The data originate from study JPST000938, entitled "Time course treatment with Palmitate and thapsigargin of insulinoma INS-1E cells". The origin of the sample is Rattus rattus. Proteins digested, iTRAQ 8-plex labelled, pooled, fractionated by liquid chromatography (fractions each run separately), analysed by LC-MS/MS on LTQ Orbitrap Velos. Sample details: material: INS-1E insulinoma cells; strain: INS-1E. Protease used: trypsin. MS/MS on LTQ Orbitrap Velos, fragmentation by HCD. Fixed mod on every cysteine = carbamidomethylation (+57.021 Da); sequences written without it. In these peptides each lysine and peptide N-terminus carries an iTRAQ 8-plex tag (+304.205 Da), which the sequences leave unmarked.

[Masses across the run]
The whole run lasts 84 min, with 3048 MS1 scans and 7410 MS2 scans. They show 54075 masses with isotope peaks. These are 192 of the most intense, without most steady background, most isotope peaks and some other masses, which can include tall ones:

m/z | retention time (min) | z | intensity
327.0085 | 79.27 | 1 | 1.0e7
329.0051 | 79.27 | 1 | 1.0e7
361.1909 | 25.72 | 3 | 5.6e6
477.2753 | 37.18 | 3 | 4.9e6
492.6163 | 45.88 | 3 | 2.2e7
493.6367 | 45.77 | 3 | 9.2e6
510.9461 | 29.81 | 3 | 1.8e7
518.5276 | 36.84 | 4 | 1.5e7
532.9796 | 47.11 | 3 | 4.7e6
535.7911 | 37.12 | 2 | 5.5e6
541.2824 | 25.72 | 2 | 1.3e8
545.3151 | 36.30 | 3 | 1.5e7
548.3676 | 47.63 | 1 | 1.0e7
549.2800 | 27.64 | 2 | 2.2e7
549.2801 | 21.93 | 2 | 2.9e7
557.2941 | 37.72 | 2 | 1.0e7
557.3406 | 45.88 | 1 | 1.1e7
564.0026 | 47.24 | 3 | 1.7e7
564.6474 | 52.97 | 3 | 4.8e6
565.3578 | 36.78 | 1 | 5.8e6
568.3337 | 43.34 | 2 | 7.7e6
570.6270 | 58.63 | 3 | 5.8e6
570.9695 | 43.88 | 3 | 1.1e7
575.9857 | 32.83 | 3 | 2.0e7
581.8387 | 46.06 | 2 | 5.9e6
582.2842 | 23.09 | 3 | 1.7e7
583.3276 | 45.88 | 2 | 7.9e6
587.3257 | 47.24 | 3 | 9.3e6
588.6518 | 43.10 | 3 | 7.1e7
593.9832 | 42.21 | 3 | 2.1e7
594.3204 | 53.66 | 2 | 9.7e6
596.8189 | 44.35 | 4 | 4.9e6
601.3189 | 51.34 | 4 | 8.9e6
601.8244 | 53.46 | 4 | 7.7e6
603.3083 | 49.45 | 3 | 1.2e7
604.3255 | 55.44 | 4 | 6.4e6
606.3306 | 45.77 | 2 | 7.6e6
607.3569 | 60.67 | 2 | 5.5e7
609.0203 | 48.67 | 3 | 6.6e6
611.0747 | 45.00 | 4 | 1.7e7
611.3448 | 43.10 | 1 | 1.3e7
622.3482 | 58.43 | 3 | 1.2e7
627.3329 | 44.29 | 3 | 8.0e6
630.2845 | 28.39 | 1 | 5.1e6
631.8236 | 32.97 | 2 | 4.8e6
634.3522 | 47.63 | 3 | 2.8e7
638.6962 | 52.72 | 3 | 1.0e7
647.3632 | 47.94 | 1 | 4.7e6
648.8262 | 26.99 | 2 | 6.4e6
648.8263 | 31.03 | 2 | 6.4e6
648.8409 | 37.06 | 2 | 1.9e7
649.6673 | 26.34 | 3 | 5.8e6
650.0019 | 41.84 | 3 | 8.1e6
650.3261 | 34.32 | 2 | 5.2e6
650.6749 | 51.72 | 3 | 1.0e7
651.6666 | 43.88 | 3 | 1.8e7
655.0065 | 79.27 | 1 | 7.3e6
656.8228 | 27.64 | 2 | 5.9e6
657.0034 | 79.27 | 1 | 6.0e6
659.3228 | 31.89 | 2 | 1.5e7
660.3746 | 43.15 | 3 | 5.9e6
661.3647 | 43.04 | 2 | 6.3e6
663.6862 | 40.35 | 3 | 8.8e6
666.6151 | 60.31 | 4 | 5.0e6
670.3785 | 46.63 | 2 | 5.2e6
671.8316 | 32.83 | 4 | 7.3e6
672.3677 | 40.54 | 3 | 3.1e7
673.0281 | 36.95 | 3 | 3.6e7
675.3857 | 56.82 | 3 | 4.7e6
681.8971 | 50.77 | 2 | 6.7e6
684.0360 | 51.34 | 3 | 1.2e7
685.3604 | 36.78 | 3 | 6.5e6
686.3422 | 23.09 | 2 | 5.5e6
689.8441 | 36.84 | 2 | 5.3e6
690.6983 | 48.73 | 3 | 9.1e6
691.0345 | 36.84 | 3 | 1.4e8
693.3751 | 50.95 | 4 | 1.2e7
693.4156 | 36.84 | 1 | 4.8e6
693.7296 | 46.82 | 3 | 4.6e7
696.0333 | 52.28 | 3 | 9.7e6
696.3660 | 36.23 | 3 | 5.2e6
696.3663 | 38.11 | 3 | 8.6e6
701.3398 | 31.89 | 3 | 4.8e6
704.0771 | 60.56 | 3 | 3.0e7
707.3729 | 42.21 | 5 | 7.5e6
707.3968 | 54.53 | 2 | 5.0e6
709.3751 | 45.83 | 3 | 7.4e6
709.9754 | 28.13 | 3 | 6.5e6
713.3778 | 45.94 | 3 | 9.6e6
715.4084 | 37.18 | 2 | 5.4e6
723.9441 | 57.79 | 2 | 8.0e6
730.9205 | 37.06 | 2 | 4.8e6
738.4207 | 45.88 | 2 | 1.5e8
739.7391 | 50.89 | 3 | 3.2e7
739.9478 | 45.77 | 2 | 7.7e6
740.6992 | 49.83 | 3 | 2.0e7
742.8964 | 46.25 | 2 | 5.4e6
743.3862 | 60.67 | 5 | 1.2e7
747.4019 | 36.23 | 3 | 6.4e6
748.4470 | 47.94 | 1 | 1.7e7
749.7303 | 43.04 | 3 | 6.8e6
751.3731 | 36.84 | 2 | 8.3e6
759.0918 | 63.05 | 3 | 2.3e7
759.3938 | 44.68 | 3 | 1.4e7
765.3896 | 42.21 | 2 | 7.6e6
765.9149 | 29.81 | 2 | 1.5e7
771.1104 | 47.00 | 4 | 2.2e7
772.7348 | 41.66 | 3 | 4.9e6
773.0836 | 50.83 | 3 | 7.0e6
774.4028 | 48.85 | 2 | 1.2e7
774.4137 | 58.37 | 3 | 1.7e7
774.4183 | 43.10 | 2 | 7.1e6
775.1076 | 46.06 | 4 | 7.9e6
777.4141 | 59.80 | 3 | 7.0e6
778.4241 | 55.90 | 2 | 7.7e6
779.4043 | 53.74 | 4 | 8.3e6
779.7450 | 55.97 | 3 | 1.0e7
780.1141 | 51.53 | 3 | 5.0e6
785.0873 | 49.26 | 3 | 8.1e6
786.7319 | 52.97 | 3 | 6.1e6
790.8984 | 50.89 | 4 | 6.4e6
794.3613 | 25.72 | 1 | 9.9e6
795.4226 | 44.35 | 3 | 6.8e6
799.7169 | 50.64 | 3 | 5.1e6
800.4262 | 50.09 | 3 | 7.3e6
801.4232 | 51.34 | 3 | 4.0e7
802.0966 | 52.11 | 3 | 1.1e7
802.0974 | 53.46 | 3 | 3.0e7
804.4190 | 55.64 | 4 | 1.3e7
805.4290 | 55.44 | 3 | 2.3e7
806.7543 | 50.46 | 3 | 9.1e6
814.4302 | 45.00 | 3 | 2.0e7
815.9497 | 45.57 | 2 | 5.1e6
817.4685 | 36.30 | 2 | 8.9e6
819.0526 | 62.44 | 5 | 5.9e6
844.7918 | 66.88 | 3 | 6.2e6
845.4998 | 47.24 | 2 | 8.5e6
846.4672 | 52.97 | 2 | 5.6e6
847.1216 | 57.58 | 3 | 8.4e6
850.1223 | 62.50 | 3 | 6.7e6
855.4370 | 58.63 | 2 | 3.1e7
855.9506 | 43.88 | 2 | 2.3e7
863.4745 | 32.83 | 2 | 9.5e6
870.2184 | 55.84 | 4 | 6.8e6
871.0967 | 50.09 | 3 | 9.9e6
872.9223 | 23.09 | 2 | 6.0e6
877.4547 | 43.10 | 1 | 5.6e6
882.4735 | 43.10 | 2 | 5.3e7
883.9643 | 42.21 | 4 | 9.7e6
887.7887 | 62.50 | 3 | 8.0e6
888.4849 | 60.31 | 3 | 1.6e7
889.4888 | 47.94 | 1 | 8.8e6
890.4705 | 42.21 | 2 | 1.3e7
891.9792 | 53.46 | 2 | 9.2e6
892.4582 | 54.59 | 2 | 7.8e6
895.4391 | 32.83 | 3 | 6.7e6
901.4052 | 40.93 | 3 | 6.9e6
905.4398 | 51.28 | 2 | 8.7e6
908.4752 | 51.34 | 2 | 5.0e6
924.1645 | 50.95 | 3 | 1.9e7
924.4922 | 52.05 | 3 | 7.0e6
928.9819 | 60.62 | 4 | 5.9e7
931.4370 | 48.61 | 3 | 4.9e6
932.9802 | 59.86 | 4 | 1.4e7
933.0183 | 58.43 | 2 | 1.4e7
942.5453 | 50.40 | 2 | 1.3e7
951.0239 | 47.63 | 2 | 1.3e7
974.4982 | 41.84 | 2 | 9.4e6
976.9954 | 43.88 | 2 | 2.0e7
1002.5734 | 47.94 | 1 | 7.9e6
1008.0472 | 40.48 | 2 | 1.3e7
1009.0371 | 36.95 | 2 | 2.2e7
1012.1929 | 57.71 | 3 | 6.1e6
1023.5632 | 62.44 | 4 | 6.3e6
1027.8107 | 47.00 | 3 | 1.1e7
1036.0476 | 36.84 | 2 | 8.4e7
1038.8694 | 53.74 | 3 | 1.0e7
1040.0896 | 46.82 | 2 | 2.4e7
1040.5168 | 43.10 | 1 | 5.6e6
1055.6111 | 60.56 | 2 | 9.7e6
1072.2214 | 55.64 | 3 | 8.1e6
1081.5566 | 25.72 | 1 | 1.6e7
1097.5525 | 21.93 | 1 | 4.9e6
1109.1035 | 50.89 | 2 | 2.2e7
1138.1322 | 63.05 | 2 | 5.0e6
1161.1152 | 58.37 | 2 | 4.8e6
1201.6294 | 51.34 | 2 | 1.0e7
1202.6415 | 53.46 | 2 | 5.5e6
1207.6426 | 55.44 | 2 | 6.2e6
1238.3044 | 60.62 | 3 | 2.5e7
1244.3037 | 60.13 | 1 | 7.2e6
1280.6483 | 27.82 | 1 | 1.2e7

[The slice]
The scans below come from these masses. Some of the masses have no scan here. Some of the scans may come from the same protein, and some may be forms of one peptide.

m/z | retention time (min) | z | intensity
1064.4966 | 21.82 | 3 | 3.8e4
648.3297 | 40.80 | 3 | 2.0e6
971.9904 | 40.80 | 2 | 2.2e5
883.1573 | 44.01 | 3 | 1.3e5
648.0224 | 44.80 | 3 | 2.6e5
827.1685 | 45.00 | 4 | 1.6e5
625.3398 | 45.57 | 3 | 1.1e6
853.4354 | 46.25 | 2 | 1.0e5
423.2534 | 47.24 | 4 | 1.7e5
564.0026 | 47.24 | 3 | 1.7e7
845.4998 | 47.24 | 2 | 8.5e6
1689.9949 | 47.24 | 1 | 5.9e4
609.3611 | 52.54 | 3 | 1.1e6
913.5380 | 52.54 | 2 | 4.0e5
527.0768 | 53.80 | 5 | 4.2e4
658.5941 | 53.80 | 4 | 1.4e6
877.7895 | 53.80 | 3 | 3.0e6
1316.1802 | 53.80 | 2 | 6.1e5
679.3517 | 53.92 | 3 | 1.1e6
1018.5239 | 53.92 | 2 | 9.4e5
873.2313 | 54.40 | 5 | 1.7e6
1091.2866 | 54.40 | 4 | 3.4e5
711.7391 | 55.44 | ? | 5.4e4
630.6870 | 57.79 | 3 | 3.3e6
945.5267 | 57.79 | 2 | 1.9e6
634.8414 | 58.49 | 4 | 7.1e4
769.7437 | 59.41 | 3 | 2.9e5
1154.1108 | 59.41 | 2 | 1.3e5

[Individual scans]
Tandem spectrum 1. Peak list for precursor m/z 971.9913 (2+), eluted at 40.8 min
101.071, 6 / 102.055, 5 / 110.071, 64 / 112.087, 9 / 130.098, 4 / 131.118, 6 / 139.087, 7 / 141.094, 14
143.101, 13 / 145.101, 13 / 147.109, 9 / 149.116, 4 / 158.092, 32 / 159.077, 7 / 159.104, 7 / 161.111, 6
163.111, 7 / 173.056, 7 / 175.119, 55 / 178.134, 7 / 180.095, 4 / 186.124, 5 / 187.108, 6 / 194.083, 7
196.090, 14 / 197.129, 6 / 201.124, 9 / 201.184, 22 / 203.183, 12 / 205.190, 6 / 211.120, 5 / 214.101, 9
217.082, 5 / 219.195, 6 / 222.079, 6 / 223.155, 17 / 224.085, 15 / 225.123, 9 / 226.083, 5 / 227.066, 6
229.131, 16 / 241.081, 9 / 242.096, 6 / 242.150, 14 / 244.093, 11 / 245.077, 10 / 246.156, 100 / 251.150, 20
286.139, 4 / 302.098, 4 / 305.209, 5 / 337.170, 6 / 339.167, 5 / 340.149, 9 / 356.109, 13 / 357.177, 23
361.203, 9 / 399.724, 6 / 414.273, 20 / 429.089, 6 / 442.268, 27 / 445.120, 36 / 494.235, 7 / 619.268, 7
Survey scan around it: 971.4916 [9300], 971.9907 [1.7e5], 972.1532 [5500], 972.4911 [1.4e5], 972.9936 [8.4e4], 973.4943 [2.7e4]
Shortlist:
1) HLQDLQLGDEEDAR | 0.90
Assignments:
175.119,y1
246.156,y2
619.268,y5
442.268,b1
158.092,y1-NH3
229.131,y2-NH3
414.273,a1
286.139,internal-LGD
302.098,internal-GDE
357.177,internal-LQD
101.071,Imm-Q
102.055,Imm-E
110.071,Imm-H
112.087,Imm-R-NH3
305.209,whole tag

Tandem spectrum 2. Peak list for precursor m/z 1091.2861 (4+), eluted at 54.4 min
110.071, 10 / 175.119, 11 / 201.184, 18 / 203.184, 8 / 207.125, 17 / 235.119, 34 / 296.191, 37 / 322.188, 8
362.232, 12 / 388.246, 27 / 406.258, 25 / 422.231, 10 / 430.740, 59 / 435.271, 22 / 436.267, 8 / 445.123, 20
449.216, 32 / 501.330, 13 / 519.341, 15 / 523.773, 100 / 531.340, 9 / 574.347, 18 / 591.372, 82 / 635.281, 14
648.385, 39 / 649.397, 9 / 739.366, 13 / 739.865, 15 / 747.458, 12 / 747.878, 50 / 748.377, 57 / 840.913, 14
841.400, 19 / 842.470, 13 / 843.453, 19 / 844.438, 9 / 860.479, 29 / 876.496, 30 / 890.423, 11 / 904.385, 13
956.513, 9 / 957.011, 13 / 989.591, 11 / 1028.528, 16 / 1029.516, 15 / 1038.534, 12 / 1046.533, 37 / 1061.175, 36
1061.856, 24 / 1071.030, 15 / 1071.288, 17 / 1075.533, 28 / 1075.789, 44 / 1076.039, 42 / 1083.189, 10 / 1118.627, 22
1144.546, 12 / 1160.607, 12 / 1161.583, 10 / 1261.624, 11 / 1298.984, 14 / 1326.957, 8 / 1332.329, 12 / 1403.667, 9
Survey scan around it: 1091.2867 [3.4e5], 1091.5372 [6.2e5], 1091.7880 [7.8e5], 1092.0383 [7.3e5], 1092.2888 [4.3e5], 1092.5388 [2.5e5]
Shortlist:
1) TLEVEIEPGVRDGM[Oxidation]EYPFIGEGEPHVDGEPGDLRFR | 0.90
Assignments:
175.119,y1
322.188,y2
591.372,y4
296.191,y4++
860.479,y7
430.740,y7++
1046.533,y9
523.773,y9++
1161.583,y10
747.878,y13++
840.913,y15++
406.258,b1
519.341,b2
648.385,b3
747.458,b4
876.496,b5
989.591,b6
1118.627,b7
574.347,y4-NH3
842.470,y7-H2O
843.453,y7-NH3
422.231,y7-NH3++
1028.528,y9-H2O
1029.516,y9-NH3
1144.546,y10-NH3
739.366,y13-NH3++
501.330,b2-H2O
207.125,internal-PH-CO
235.119,internal-PH
449.216,internal-PHVD
635.281,internal-PHVDGE
110.071,Imm-H
649.397,b3 13C
739.865,y13-NH3++ 13C
748.377,y13++ 13C

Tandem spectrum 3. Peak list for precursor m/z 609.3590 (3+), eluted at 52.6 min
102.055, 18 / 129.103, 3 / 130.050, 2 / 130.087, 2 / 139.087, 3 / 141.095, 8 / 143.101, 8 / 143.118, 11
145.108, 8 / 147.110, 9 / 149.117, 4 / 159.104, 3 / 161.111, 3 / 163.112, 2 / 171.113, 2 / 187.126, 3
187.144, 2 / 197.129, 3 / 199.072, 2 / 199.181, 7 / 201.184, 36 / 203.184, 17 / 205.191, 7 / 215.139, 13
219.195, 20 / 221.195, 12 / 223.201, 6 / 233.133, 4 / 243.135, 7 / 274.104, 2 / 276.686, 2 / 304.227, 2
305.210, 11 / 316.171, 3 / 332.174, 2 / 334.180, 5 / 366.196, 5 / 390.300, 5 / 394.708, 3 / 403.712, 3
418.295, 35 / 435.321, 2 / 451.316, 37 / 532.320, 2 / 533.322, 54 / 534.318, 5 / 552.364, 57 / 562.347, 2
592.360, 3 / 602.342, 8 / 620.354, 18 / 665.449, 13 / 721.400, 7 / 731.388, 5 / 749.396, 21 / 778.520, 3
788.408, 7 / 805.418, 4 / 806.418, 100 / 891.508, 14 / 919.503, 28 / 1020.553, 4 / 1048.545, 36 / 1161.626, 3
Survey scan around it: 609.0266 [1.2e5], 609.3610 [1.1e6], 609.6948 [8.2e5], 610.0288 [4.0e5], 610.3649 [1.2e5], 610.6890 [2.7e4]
Shortlist:
1) LDSEGIELITK | 0.99
Assignments:
451.316,y1
552.364,y2
276.686,y2++
665.449,y3
418.295,b1
533.322,b2
620.354,b3
749.396,b4
806.418,b5
919.503,b6
1048.545,b7
1161.626,b8
602.342,b3-H2O
731.388,b4-H2O
788.408,b5-H2O
390.300,a1
592.360,a3
721.400,a4
891.508,a6
1020.553,a7
143.118,internal-GI-CO
171.113,internal-GI
187.144,internal-IT-CO
197.129,internal-IT-H2O
215.139,internal-IT
243.135,internal-IE
274.104,internal-SEG
102.055,Imm-E
305.210,whole tag
534.318,b2 13C

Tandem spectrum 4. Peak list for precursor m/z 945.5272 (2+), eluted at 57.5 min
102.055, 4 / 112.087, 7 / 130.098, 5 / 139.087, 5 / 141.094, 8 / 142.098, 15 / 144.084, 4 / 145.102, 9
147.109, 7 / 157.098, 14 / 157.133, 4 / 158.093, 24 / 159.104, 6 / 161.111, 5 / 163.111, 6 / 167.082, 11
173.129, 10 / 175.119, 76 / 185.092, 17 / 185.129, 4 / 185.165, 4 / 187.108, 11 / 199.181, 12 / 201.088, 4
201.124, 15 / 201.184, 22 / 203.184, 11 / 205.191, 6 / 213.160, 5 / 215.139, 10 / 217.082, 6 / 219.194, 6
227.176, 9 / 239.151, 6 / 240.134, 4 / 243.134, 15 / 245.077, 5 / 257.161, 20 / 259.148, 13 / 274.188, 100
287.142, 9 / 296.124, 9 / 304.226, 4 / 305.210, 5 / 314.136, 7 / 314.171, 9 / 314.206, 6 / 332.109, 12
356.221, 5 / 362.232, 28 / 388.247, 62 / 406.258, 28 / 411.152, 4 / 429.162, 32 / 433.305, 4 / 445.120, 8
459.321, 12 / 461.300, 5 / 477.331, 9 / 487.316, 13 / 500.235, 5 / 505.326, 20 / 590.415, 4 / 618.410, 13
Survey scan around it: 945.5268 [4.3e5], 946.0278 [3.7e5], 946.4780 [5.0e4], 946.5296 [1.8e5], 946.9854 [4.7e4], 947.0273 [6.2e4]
Shortlist:
1) TVLLEALGSPSEDVR | 0.90
Assignments:
175.119,y1
274.188,y2
406.258,b1
505.326,b2
618.410,b3
158.093,y1-NH3
257.161,y2-NH3
487.316,b2-H2O
477.331,a2
590.415,a3
296.124,internal-PSE-H2O
314.136,internal-PSE
314.171,internal-LEA
332.109,internal-SED
356.221,internal-LLE
429.162,internal-PSED
102.055,Imm-E
112.087,Imm-R-NH3
305.210,whole tag

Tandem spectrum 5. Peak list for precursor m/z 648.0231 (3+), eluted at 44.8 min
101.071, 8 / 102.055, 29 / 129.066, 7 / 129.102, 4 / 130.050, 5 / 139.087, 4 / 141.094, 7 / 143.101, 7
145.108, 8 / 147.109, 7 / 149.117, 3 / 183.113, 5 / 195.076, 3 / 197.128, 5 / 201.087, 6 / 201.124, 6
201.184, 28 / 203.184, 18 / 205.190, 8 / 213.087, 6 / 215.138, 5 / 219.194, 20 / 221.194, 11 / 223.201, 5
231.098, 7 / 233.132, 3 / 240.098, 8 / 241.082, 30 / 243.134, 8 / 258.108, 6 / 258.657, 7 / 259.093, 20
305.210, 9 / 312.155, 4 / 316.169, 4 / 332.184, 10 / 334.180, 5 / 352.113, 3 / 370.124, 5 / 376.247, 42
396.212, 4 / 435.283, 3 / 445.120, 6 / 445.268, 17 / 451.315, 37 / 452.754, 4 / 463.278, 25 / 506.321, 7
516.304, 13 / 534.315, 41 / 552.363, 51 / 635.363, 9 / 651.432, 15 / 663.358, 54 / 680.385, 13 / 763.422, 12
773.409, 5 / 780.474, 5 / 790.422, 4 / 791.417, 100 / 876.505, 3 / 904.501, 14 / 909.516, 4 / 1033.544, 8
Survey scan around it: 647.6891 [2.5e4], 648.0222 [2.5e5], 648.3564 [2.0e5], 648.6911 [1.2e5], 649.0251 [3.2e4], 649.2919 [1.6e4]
Shortlist:
1) ASAEQIEEEVTK | 0.99
Assignments:
451.315,y1
552.363,y2
651.432,y3
780.474,y4
909.516,y5
376.247,b1
463.278,b2
534.315,b3
663.358,b4
791.417,b5
904.501,b6
1033.544,b7
445.268,b2-H2O
516.304,b3-H2O
773.409,b5-H2O
435.283,a2
506.321,a3
635.363,a4
763.422,a5
876.505,a6
183.113,internal-VT-H2O
201.087,internal-AE
201.124,internal-VT
215.138,internal-IE-CO
231.098,internal-EE-CO
240.098,internal-EQ-H2O
241.082,internal-EE-H2O
243.134,internal-IE
258.108,internal-EQ
259.093,internal-EE
101.071,Imm-Q
102.055,Imm-E
305.210,whole tag

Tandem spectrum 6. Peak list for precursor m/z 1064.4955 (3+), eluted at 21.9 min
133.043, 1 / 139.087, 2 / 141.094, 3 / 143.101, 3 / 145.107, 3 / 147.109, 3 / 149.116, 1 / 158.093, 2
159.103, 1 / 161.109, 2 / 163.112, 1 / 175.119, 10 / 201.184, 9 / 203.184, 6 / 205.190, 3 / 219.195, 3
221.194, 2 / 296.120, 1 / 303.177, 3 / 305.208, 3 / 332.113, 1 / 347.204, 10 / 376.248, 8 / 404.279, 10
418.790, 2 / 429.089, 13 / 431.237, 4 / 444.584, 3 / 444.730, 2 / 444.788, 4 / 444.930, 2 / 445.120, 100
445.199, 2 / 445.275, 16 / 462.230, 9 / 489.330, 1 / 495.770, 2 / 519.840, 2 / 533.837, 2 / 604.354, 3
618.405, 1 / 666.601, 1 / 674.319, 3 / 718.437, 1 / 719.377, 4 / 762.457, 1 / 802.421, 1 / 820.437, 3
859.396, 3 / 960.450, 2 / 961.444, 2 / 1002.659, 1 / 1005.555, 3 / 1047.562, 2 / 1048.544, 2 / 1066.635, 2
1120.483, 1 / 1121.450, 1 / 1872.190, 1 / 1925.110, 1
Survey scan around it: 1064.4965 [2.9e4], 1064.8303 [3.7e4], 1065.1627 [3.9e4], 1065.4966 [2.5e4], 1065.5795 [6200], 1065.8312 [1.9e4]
Shortlist:
1) VKTEPM[Oxidation]DTDDNSNCTGQNEQQR | 0.90
Assignments:
175.119,y1
303.177,y2
431.237,y3
674.319,y5
859.396,y7
960.450,y8
1120.483,y9
404.279,b1
418.790,b2++
533.837,b4++
158.093,y1-NH3
133.043,Imm-C(cam)
305.208,whole tag
961.444,y8 13C

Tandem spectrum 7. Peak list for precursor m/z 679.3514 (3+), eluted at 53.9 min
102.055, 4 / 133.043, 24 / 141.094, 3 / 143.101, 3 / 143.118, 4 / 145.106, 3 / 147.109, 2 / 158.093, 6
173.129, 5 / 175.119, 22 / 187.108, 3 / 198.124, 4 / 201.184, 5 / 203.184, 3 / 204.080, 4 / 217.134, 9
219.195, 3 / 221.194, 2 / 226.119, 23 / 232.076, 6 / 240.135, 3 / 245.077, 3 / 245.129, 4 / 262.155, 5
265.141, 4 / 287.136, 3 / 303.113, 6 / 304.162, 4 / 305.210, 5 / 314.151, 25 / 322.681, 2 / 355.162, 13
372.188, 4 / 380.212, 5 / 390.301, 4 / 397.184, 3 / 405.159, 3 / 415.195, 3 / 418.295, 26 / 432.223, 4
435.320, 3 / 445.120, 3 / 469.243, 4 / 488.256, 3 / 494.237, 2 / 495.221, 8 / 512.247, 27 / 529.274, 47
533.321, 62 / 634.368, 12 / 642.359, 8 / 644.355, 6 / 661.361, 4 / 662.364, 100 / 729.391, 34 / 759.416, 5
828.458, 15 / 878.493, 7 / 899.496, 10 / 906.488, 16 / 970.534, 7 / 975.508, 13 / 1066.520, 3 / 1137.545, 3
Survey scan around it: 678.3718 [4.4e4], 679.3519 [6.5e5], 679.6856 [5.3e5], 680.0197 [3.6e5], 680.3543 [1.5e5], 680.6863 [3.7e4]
Shortlist:
1) LDEPFCAAVSIPQER | 0.99
Assignments:
175.119,y1
304.162,y2
432.223,y3
529.274,y4
265.141,y4++
642.359,y5
729.391,y6
828.458,y7
899.496,y8
970.534,y9
418.295,b1
533.321,b2
662.364,b3
759.416,b4
906.488,b5
1066.520,b6
158.093,y1-NH3
287.136,y2-NH3
415.195,y3-NH3
512.247,y4-NH3
644.355,b3-H2O
390.301,a1
634.368,a3
878.493,a5
187.108,internal-VS
198.124,internal-PQ-CO
204.080,internal-CA-CO
217.134,internal-PF-CO
226.119,internal-PQ
232.076,internal-CA
245.077,internal-DE
245.129,internal-PF
303.113,internal-CAA
355.162,internal-PQE
405.159,internal-PFC
102.055,Imm-E
133.043,Imm-C(cam)
305.210,whole tag

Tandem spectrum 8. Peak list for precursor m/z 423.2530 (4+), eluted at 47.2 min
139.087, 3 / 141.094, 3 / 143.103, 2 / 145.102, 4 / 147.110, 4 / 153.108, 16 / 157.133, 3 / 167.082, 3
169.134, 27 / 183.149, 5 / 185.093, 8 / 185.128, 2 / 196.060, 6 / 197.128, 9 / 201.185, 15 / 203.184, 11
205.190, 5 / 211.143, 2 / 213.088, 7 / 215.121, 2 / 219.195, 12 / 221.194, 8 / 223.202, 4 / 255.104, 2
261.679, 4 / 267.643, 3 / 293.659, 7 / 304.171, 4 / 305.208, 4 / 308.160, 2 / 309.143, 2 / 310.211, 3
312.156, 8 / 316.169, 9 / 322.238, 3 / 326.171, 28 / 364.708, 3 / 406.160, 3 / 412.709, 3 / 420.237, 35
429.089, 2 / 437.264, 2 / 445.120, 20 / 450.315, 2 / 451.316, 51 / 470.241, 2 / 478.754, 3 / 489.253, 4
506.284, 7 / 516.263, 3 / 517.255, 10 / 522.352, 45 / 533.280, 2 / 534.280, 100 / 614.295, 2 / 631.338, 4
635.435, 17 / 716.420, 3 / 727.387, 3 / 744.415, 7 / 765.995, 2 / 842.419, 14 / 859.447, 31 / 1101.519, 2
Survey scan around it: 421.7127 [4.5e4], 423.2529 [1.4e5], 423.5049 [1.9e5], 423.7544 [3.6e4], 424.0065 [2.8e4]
Shortlist:
1) DNPLDPVLAK | 0.99
Assignments:
451.316,y1
522.352,y2
261.679,y2++
635.435,y3
420.237,b1
534.280,b2
631.338,b3
744.415,b4
859.447,b5
516.263,b2-H2O
517.255,b2-NH3
727.387,b4-NH3
842.419,b5-NH3
506.284,a2
716.420,a4
157.133,internal-LA-CO
169.134,internal-PV-CO
183.149,internal-PL-CO
185.093,internal-DP-CO
185.128,internal-LA
197.128,internal-PV
211.143,internal-PL
213.088,internal-DP
310.211,internal-PVL
312.156,internal-DPV
326.171,internal-PLD
305.208,whole tag

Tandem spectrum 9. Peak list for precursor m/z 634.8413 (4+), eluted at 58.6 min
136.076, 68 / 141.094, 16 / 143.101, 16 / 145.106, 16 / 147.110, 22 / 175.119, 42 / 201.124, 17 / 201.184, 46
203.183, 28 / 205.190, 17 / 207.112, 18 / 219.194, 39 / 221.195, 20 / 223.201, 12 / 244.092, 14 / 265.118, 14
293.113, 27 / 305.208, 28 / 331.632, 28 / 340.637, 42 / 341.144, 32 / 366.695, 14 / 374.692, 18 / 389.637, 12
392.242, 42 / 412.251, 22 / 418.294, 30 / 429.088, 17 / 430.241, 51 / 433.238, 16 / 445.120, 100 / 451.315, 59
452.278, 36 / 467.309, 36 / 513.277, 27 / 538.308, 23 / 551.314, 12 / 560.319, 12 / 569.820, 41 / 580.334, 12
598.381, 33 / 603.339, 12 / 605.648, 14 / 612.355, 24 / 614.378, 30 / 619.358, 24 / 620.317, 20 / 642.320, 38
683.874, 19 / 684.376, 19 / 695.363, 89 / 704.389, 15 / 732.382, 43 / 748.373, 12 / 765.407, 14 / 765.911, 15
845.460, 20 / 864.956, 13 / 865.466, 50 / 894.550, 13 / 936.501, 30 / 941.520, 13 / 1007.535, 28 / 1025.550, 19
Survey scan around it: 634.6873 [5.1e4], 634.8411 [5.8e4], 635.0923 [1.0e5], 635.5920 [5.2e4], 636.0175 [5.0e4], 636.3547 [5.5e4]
Shortlist:
1) FQDLGAAYEVLSDSEKR | 0.99
Assignments:
175.119,y1
412.251,y4++
1025.550,y6
513.277,y6++
569.820,y7++
619.358,y8++
683.874,y9++
765.407,y10++
864.956,y13++
452.278,b1
580.334,b2
695.363,b3
865.466,b5
936.501,b6
1007.535,b7
136.076,Imm-Y
305.208,whole tag
684.376,y9++ 13C
765.911,y10++ 13C

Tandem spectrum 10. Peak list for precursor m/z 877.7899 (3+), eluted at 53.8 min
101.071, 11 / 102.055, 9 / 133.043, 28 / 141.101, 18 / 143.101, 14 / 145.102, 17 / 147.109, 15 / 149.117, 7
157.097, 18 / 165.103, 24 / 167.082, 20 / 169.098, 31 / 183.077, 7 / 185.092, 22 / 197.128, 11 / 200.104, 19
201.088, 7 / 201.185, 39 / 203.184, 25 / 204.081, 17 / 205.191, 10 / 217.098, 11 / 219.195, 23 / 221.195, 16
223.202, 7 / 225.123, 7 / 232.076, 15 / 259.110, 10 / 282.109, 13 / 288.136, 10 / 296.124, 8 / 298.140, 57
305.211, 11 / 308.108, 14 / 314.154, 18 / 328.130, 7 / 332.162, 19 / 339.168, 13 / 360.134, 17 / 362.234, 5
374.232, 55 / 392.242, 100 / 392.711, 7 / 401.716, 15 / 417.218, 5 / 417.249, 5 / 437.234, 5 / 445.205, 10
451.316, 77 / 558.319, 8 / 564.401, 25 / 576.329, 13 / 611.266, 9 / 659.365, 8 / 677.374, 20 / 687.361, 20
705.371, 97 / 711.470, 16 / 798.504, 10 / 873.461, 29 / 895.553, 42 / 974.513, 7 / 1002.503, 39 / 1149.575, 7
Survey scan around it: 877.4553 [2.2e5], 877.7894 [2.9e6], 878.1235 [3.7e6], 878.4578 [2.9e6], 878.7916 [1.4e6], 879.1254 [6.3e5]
Shortlist:
1) SPSEPAEFCAQLDPSFIK | 0.99
Assignments:
451.316,y1
564.401,y2
711.470,y3
798.504,y4
895.553,y5
392.242,b1
576.329,b3
705.371,b4
873.461,b6
1002.503,b7
1149.575,b8
558.319,b3-H2O
687.361,b4-H2O
677.374,a4
974.513,a7
298.140,internal-EPA
314.154,internal-PSF-H2O
332.162,internal-PSF
360.134,internal-CAQ
445.205,internal-PAEF
611.266,internal-PSEPAE
101.071,Imm-Q
102.055,Imm-E
133.043,Imm-C(cam)
305.211,whole tag

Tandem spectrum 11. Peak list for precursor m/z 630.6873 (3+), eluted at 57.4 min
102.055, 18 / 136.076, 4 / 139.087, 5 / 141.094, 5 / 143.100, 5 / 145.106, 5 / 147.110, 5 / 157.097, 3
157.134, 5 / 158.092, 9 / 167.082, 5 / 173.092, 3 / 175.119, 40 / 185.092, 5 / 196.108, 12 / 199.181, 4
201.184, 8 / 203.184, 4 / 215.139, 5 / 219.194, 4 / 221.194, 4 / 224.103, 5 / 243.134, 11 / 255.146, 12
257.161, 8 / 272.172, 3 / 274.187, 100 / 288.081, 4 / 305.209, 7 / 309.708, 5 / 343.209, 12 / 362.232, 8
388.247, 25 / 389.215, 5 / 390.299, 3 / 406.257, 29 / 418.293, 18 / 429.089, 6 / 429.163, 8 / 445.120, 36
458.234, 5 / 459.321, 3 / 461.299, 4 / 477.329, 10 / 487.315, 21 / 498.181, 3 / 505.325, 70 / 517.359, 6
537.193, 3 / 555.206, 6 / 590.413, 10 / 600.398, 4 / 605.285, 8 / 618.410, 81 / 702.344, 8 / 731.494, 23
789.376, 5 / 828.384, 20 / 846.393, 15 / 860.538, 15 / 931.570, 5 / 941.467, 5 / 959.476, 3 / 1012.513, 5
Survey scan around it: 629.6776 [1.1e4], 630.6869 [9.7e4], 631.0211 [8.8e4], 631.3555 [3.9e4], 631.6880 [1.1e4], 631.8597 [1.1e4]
The same neutral mass as scan 4, at another charge and at about the same time. The peaks in common include scan 4's b1, b2, b3, y1 and y2.
Shortlist:
1) TVLLEALGSPSEDVR | 0.99
Assignments:
175.119,y1
274.187,y2
389.215,y3
605.285,y5
702.344,y6
789.376,y7
846.393,y8
959.476,y9
406.257,b1
505.325,b2
618.410,b3
731.494,b4
860.538,b5
931.570,b6
158.092,y1-NH3
257.161,y2-NH3
828.384,y8-H2O
941.467,y9-H2O
1012.513,y10-H2O
487.315,b2-H2O
600.398,b3-H2O
477.329,a2
590.413,a3
157.097,internal-SP-CO
167.082,internal-SP-H2O
185.092,internal-SP
215.139,internal-LE-CO
243.134,internal-LE
429.163,internal-PSED
102.055,Imm-E
305.209,whole tag

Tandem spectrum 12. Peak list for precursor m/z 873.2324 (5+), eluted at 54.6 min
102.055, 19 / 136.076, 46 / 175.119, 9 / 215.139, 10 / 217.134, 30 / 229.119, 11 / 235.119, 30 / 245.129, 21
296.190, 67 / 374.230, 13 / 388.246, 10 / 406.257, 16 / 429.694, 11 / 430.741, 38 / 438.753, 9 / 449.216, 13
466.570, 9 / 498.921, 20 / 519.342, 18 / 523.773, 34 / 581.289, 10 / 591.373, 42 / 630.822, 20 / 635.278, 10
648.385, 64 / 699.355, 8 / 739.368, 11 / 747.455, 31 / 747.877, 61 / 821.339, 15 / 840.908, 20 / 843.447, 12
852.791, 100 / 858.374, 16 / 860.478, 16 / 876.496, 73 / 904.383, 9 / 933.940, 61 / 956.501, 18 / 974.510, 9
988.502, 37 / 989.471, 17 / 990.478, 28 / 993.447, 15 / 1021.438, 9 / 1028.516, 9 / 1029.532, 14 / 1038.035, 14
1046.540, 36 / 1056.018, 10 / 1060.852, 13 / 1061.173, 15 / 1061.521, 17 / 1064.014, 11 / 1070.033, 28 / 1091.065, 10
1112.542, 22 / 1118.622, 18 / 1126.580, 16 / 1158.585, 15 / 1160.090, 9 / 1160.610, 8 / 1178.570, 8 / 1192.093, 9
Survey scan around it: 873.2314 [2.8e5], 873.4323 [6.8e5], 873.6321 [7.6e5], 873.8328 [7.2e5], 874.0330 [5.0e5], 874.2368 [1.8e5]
Same neutral mass as scan 2, in a different charge state and at about the same time. Shared peaks include that scan's y4, y4++, y7, y7++, y9, y9++, y13++ and y15++.
Shortlist:
1) TLEVEIEPGVRDGM[Oxidation]EYPFIGEGEPHVDGEPGDLRFR | 0.98
Assignments:
175.119,y1
591.373,y4
296.190,y4++
860.478,y7
430.741,y7++
1046.540,y9
523.773,y9++
581.289,y10++
630.822,y11++
699.355,y12++
466.570,y12+++
747.877,y13++
498.921,y13+++
840.908,y15++
933.940,y17++
990.478,y18++
1064.014,y19++
1112.542,y20++
406.257,b1
519.342,b2
648.385,b3
747.455,b4
876.496,b5
1118.622,b7
988.502,b15++
1070.033,b16++
1192.093,b18++
843.447,y7-NH3
739.368,y13-NH3++
1061.521,b16-NH3++
217.134,internal-PF-CO
229.119,internal-EV
235.119,internal-PH
245.129,internal-PF
449.216,internal-PHVD
635.278,internal-PHVDGE
102.055,Imm-E
136.076,Imm-Y

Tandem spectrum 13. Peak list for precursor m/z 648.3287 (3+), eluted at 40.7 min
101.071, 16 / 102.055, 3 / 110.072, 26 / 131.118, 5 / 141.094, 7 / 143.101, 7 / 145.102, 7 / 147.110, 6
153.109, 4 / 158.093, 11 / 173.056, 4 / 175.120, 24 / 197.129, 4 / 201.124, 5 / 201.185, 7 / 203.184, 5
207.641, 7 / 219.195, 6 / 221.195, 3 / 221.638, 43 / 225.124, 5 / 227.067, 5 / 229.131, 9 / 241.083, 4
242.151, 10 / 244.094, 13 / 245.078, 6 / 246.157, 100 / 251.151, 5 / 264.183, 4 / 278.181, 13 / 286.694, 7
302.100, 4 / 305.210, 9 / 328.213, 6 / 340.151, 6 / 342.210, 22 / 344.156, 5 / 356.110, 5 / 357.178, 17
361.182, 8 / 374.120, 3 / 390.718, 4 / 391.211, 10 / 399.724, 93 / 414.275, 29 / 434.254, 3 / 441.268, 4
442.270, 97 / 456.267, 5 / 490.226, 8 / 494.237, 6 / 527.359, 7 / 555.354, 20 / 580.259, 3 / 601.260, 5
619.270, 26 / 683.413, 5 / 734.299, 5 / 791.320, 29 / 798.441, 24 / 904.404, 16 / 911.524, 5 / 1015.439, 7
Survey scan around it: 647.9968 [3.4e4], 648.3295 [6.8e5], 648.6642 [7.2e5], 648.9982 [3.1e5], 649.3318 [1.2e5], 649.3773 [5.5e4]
The same neutral mass as scan 1, in a different charge state and at about the same time. Shared peaks include scan 1's b1, y1, y2 and y5.
Shortlist:
1) HLQDLQLGDEEDAR | 0.99
Assignments:
175.120,y1
246.157,y2
361.182,y3
490.226,y4
619.270,y5
734.299,y6
791.320,y7
904.404,y8
442.270,b1
221.638,b1++
555.354,b2
278.181,b2++
683.413,b3
342.210,b3++
798.441,b4
399.724,b4++
911.524,b5
456.267,b5++
158.093,y1-NH3
229.131,y2-NH3
344.156,y3-NH3
601.260,y5-H2O
1015.439,y9-NH3
390.718,b4-H2O++
391.211,b4-NH3++
414.275,a1
527.359,a2
173.056,internal-GD
227.067,internal-DE-H2O
242.151,internal-LQ
244.094,internal-QD
245.078,internal-DE
302.100,internal-GDE
356.110,internal-DEE-H2O
357.178,internal-LQD
374.120,internal-DEE
101.071,Imm-Q
102.055,Imm-E
110.072,Imm-H
305.210,whole tag

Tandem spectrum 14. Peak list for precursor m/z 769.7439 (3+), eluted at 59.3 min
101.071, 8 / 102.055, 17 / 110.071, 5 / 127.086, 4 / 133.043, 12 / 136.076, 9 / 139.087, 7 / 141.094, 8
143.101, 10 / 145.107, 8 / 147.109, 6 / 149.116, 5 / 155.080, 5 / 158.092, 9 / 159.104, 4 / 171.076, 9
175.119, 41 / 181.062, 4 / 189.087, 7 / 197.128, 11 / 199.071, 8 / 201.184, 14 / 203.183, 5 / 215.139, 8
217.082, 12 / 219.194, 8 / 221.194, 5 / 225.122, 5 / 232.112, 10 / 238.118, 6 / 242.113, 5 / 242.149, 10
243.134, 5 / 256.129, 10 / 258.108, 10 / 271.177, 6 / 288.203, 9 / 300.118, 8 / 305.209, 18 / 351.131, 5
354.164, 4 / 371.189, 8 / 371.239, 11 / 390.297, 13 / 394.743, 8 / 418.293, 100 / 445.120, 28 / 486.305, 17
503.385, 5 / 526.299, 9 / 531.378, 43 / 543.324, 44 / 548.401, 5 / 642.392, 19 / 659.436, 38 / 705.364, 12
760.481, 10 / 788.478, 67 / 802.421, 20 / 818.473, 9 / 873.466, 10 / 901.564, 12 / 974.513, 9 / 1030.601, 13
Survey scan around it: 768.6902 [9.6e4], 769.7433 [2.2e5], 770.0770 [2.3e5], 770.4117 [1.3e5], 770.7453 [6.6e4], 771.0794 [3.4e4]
Shortlist:
1) ILQEIESTDTACVGPTLR | 0.99
Assignments:
175.119,y1
288.203,y2
486.305,y4
543.324,y5
642.392,y6
802.421,y7
873.466,y8
974.513,y9
418.293,b1
531.378,b2
659.436,b3
788.478,b4
901.564,b5
1030.601,b6
158.092,y1-NH3
271.177,y2-NH3
371.239,y3-H2O
526.299,y5-NH3
390.297,a1
503.385,a2
760.481,a4
127.086,internal-GP-CO
155.080,internal-GP
171.076,internal-ST-H2O
189.087,internal-ST
197.128,internal-TL-H2O
199.071,internal-ES-H2O
215.139,internal-TL
217.082,internal-ES
225.122,internal-EI-H2O
238.118,internal-GPT-H2O
242.149,internal-LQ
243.134,internal-EI
256.129,internal-GPT
258.108,internal-QE
371.189,internal-LQE
101.071,Imm-Q
102.055,Imm-E
133.043,Imm-C(cam)
305.209,whole tag

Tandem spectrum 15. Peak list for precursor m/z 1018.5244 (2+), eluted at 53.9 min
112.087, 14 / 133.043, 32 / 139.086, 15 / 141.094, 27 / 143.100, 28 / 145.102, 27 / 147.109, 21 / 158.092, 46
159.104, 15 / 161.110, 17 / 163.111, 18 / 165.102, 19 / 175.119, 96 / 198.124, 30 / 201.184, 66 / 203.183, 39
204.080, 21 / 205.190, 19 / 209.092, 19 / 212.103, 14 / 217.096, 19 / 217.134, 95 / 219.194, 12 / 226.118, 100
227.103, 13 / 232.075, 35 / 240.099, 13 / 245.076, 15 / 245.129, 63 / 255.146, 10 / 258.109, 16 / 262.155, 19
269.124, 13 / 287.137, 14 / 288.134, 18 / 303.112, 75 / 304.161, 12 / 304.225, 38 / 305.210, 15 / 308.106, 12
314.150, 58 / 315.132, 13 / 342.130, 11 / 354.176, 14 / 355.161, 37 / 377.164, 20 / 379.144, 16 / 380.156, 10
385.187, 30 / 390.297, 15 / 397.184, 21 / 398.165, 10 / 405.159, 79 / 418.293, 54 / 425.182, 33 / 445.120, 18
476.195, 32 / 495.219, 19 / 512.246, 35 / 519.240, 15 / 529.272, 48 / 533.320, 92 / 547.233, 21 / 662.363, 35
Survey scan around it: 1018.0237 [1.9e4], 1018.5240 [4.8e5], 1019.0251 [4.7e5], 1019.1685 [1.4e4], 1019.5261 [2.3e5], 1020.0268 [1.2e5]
Same neutral mass as scan 7, in a different charge state and at about the same time. Recurring here: that scan's b1, b2, b3, y1, y2 and y4.
Shortlist:
1) LDEPFCAAVSIPQER | 0.90
Assignments:
175.119,y1
304.161,y2
529.272,y4
418.293,b1
533.320,b2
662.363,b3
158.092,y1-NH3
287.137,y2-NH3
512.246,y4-NH3
390.297,a1
303.112,internal-CAA
342.130,internal-DEP
355.161,internal-PQE
379.144,internal-FCA
405.159,internal-PFC
476.195,internal-PFCA
547.233,internal-PFCAA
112.087,Imm-R-NH3
133.043,Imm-C(cam)
305.210,whole tag

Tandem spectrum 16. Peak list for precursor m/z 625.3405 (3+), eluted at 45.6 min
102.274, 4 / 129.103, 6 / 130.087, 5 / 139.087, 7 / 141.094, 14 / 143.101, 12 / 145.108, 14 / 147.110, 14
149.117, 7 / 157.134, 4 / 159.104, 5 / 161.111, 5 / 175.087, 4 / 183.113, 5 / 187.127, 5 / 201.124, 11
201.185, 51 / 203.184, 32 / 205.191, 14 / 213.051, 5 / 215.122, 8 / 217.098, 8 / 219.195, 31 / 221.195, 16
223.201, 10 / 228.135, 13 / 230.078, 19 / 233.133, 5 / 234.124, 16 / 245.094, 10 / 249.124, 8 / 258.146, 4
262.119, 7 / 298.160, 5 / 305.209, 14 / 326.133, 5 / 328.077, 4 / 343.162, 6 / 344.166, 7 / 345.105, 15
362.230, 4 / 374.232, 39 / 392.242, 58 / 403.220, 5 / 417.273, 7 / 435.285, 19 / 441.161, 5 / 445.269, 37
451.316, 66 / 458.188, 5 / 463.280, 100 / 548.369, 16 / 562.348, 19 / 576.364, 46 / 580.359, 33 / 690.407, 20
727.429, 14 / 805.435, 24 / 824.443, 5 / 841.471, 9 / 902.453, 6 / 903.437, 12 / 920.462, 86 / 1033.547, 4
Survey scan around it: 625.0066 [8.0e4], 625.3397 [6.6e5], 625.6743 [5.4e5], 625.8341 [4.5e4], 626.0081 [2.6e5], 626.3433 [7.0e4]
Shortlist:
1) SALNDDINFEK | 0.99
Assignments:
451.316,y1
580.359,y2
727.429,y3
841.471,y4
392.242,b1
463.280,b2
576.364,b3
690.407,b4
805.435,b5
920.462,b6
1033.547,b7
562.348,y2-H2O
824.443,y4-NH3
445.269,b2-H2O
902.453,b6-H2O
903.437,b6-NH3
435.285,a2
548.369,a3
228.135,internal-LN
230.078,internal-ND
234.124,internal-NF-CO
262.119,internal-NF
343.162,internal-LND
345.105,internal-NDD
458.188,internal-LNDD
305.209,whole tag

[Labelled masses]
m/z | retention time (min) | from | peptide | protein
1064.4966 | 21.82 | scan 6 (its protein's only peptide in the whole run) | VKTEPM[Oxidation]DTDDNSNCTGQNEQQR | Med7 (rests on one peptide)
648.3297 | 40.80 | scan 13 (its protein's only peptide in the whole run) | HLQDLQLGDEEDAR | Bms1 (rests on one peptide)
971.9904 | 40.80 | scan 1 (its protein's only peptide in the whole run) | HLQDLQLGDEEDAR | Bms1 (rests on one peptide)
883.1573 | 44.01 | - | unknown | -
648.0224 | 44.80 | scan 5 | ASAEQIEEEVTK | Hars1
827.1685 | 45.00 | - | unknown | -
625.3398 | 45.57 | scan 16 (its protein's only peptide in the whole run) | SALNDDINFEK | Srfbp1 (rests on one peptide)
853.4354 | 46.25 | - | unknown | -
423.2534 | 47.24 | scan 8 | DNPLDPVLAK | Lrrc59
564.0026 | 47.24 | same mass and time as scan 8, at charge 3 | DNPLDPVLAK | Lrrc59
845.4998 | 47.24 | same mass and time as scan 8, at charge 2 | DNPLDPVLAK | Lrrc59
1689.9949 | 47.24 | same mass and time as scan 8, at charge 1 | DNPLDPVLAK | Lrrc59
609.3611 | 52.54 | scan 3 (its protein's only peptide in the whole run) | LDSEGIELITK | Cdk17 (rests on one peptide)
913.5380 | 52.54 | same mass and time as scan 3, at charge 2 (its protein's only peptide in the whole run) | LDSEGIELITK | Cdk17 (rests on one peptide)
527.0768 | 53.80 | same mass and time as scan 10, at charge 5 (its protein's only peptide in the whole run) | SPSEPAEFCAQLDPSFIK | Mpst (rests on one peptide)
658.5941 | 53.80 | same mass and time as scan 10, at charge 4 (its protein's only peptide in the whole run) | SPSEPAEFCAQLDPSFIK | Mpst (rests on one peptide)
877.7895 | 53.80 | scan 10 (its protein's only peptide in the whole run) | SPSEPAEFCAQLDPSFIK | Mpst (rests on one peptide)
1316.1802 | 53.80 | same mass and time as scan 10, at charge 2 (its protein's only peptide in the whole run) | SPSEPAEFCAQLDPSFIK | Mpst (rests on one peptide)
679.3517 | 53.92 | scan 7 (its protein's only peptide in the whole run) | LDEPFCAAVSIPQER | Vwa5b2 (rests on one peptide)
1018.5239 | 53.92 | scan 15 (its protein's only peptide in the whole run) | LDEPFCAAVSIPQER | Vwa5b2 (rests on one peptide)
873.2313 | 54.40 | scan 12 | TLEVEIEPGVRDGM[Oxidation]EYPFIGEGEPHVDGEPGDLRFR | Dnajb11
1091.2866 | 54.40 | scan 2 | TLEVEIEPGVRDGM[Oxidation]EYPFIGEGEPHVDGEPGDLRFR | Dnajb11
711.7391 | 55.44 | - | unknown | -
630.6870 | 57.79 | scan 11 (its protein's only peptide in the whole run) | TVLLEALGSPSEDVR | Cand2 (rests on one peptide)
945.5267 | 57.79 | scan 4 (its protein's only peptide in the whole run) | TVLLEALGSPSEDVR | Cand2 (rests on one peptide)
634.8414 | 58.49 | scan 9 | FQDLGAAYEVLSDSEKR | Dnajb11
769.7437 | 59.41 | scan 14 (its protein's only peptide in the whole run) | ILQEIESTDTACVGPTLR | Exoc6 (rests on one peptide)
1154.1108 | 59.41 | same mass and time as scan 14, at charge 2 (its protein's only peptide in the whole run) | ILQEIESTDTACVGPTLR | Exoc6 (rests on one peptide)

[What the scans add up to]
- Scans 2, 9 and 12: 2 peptides of DnaJ homolog subfamily B member 11 (Dnajb11, Q6TUG0, Rattus norvegicus). These scans cover residues 67-83 and 207-242 of its 358 residues.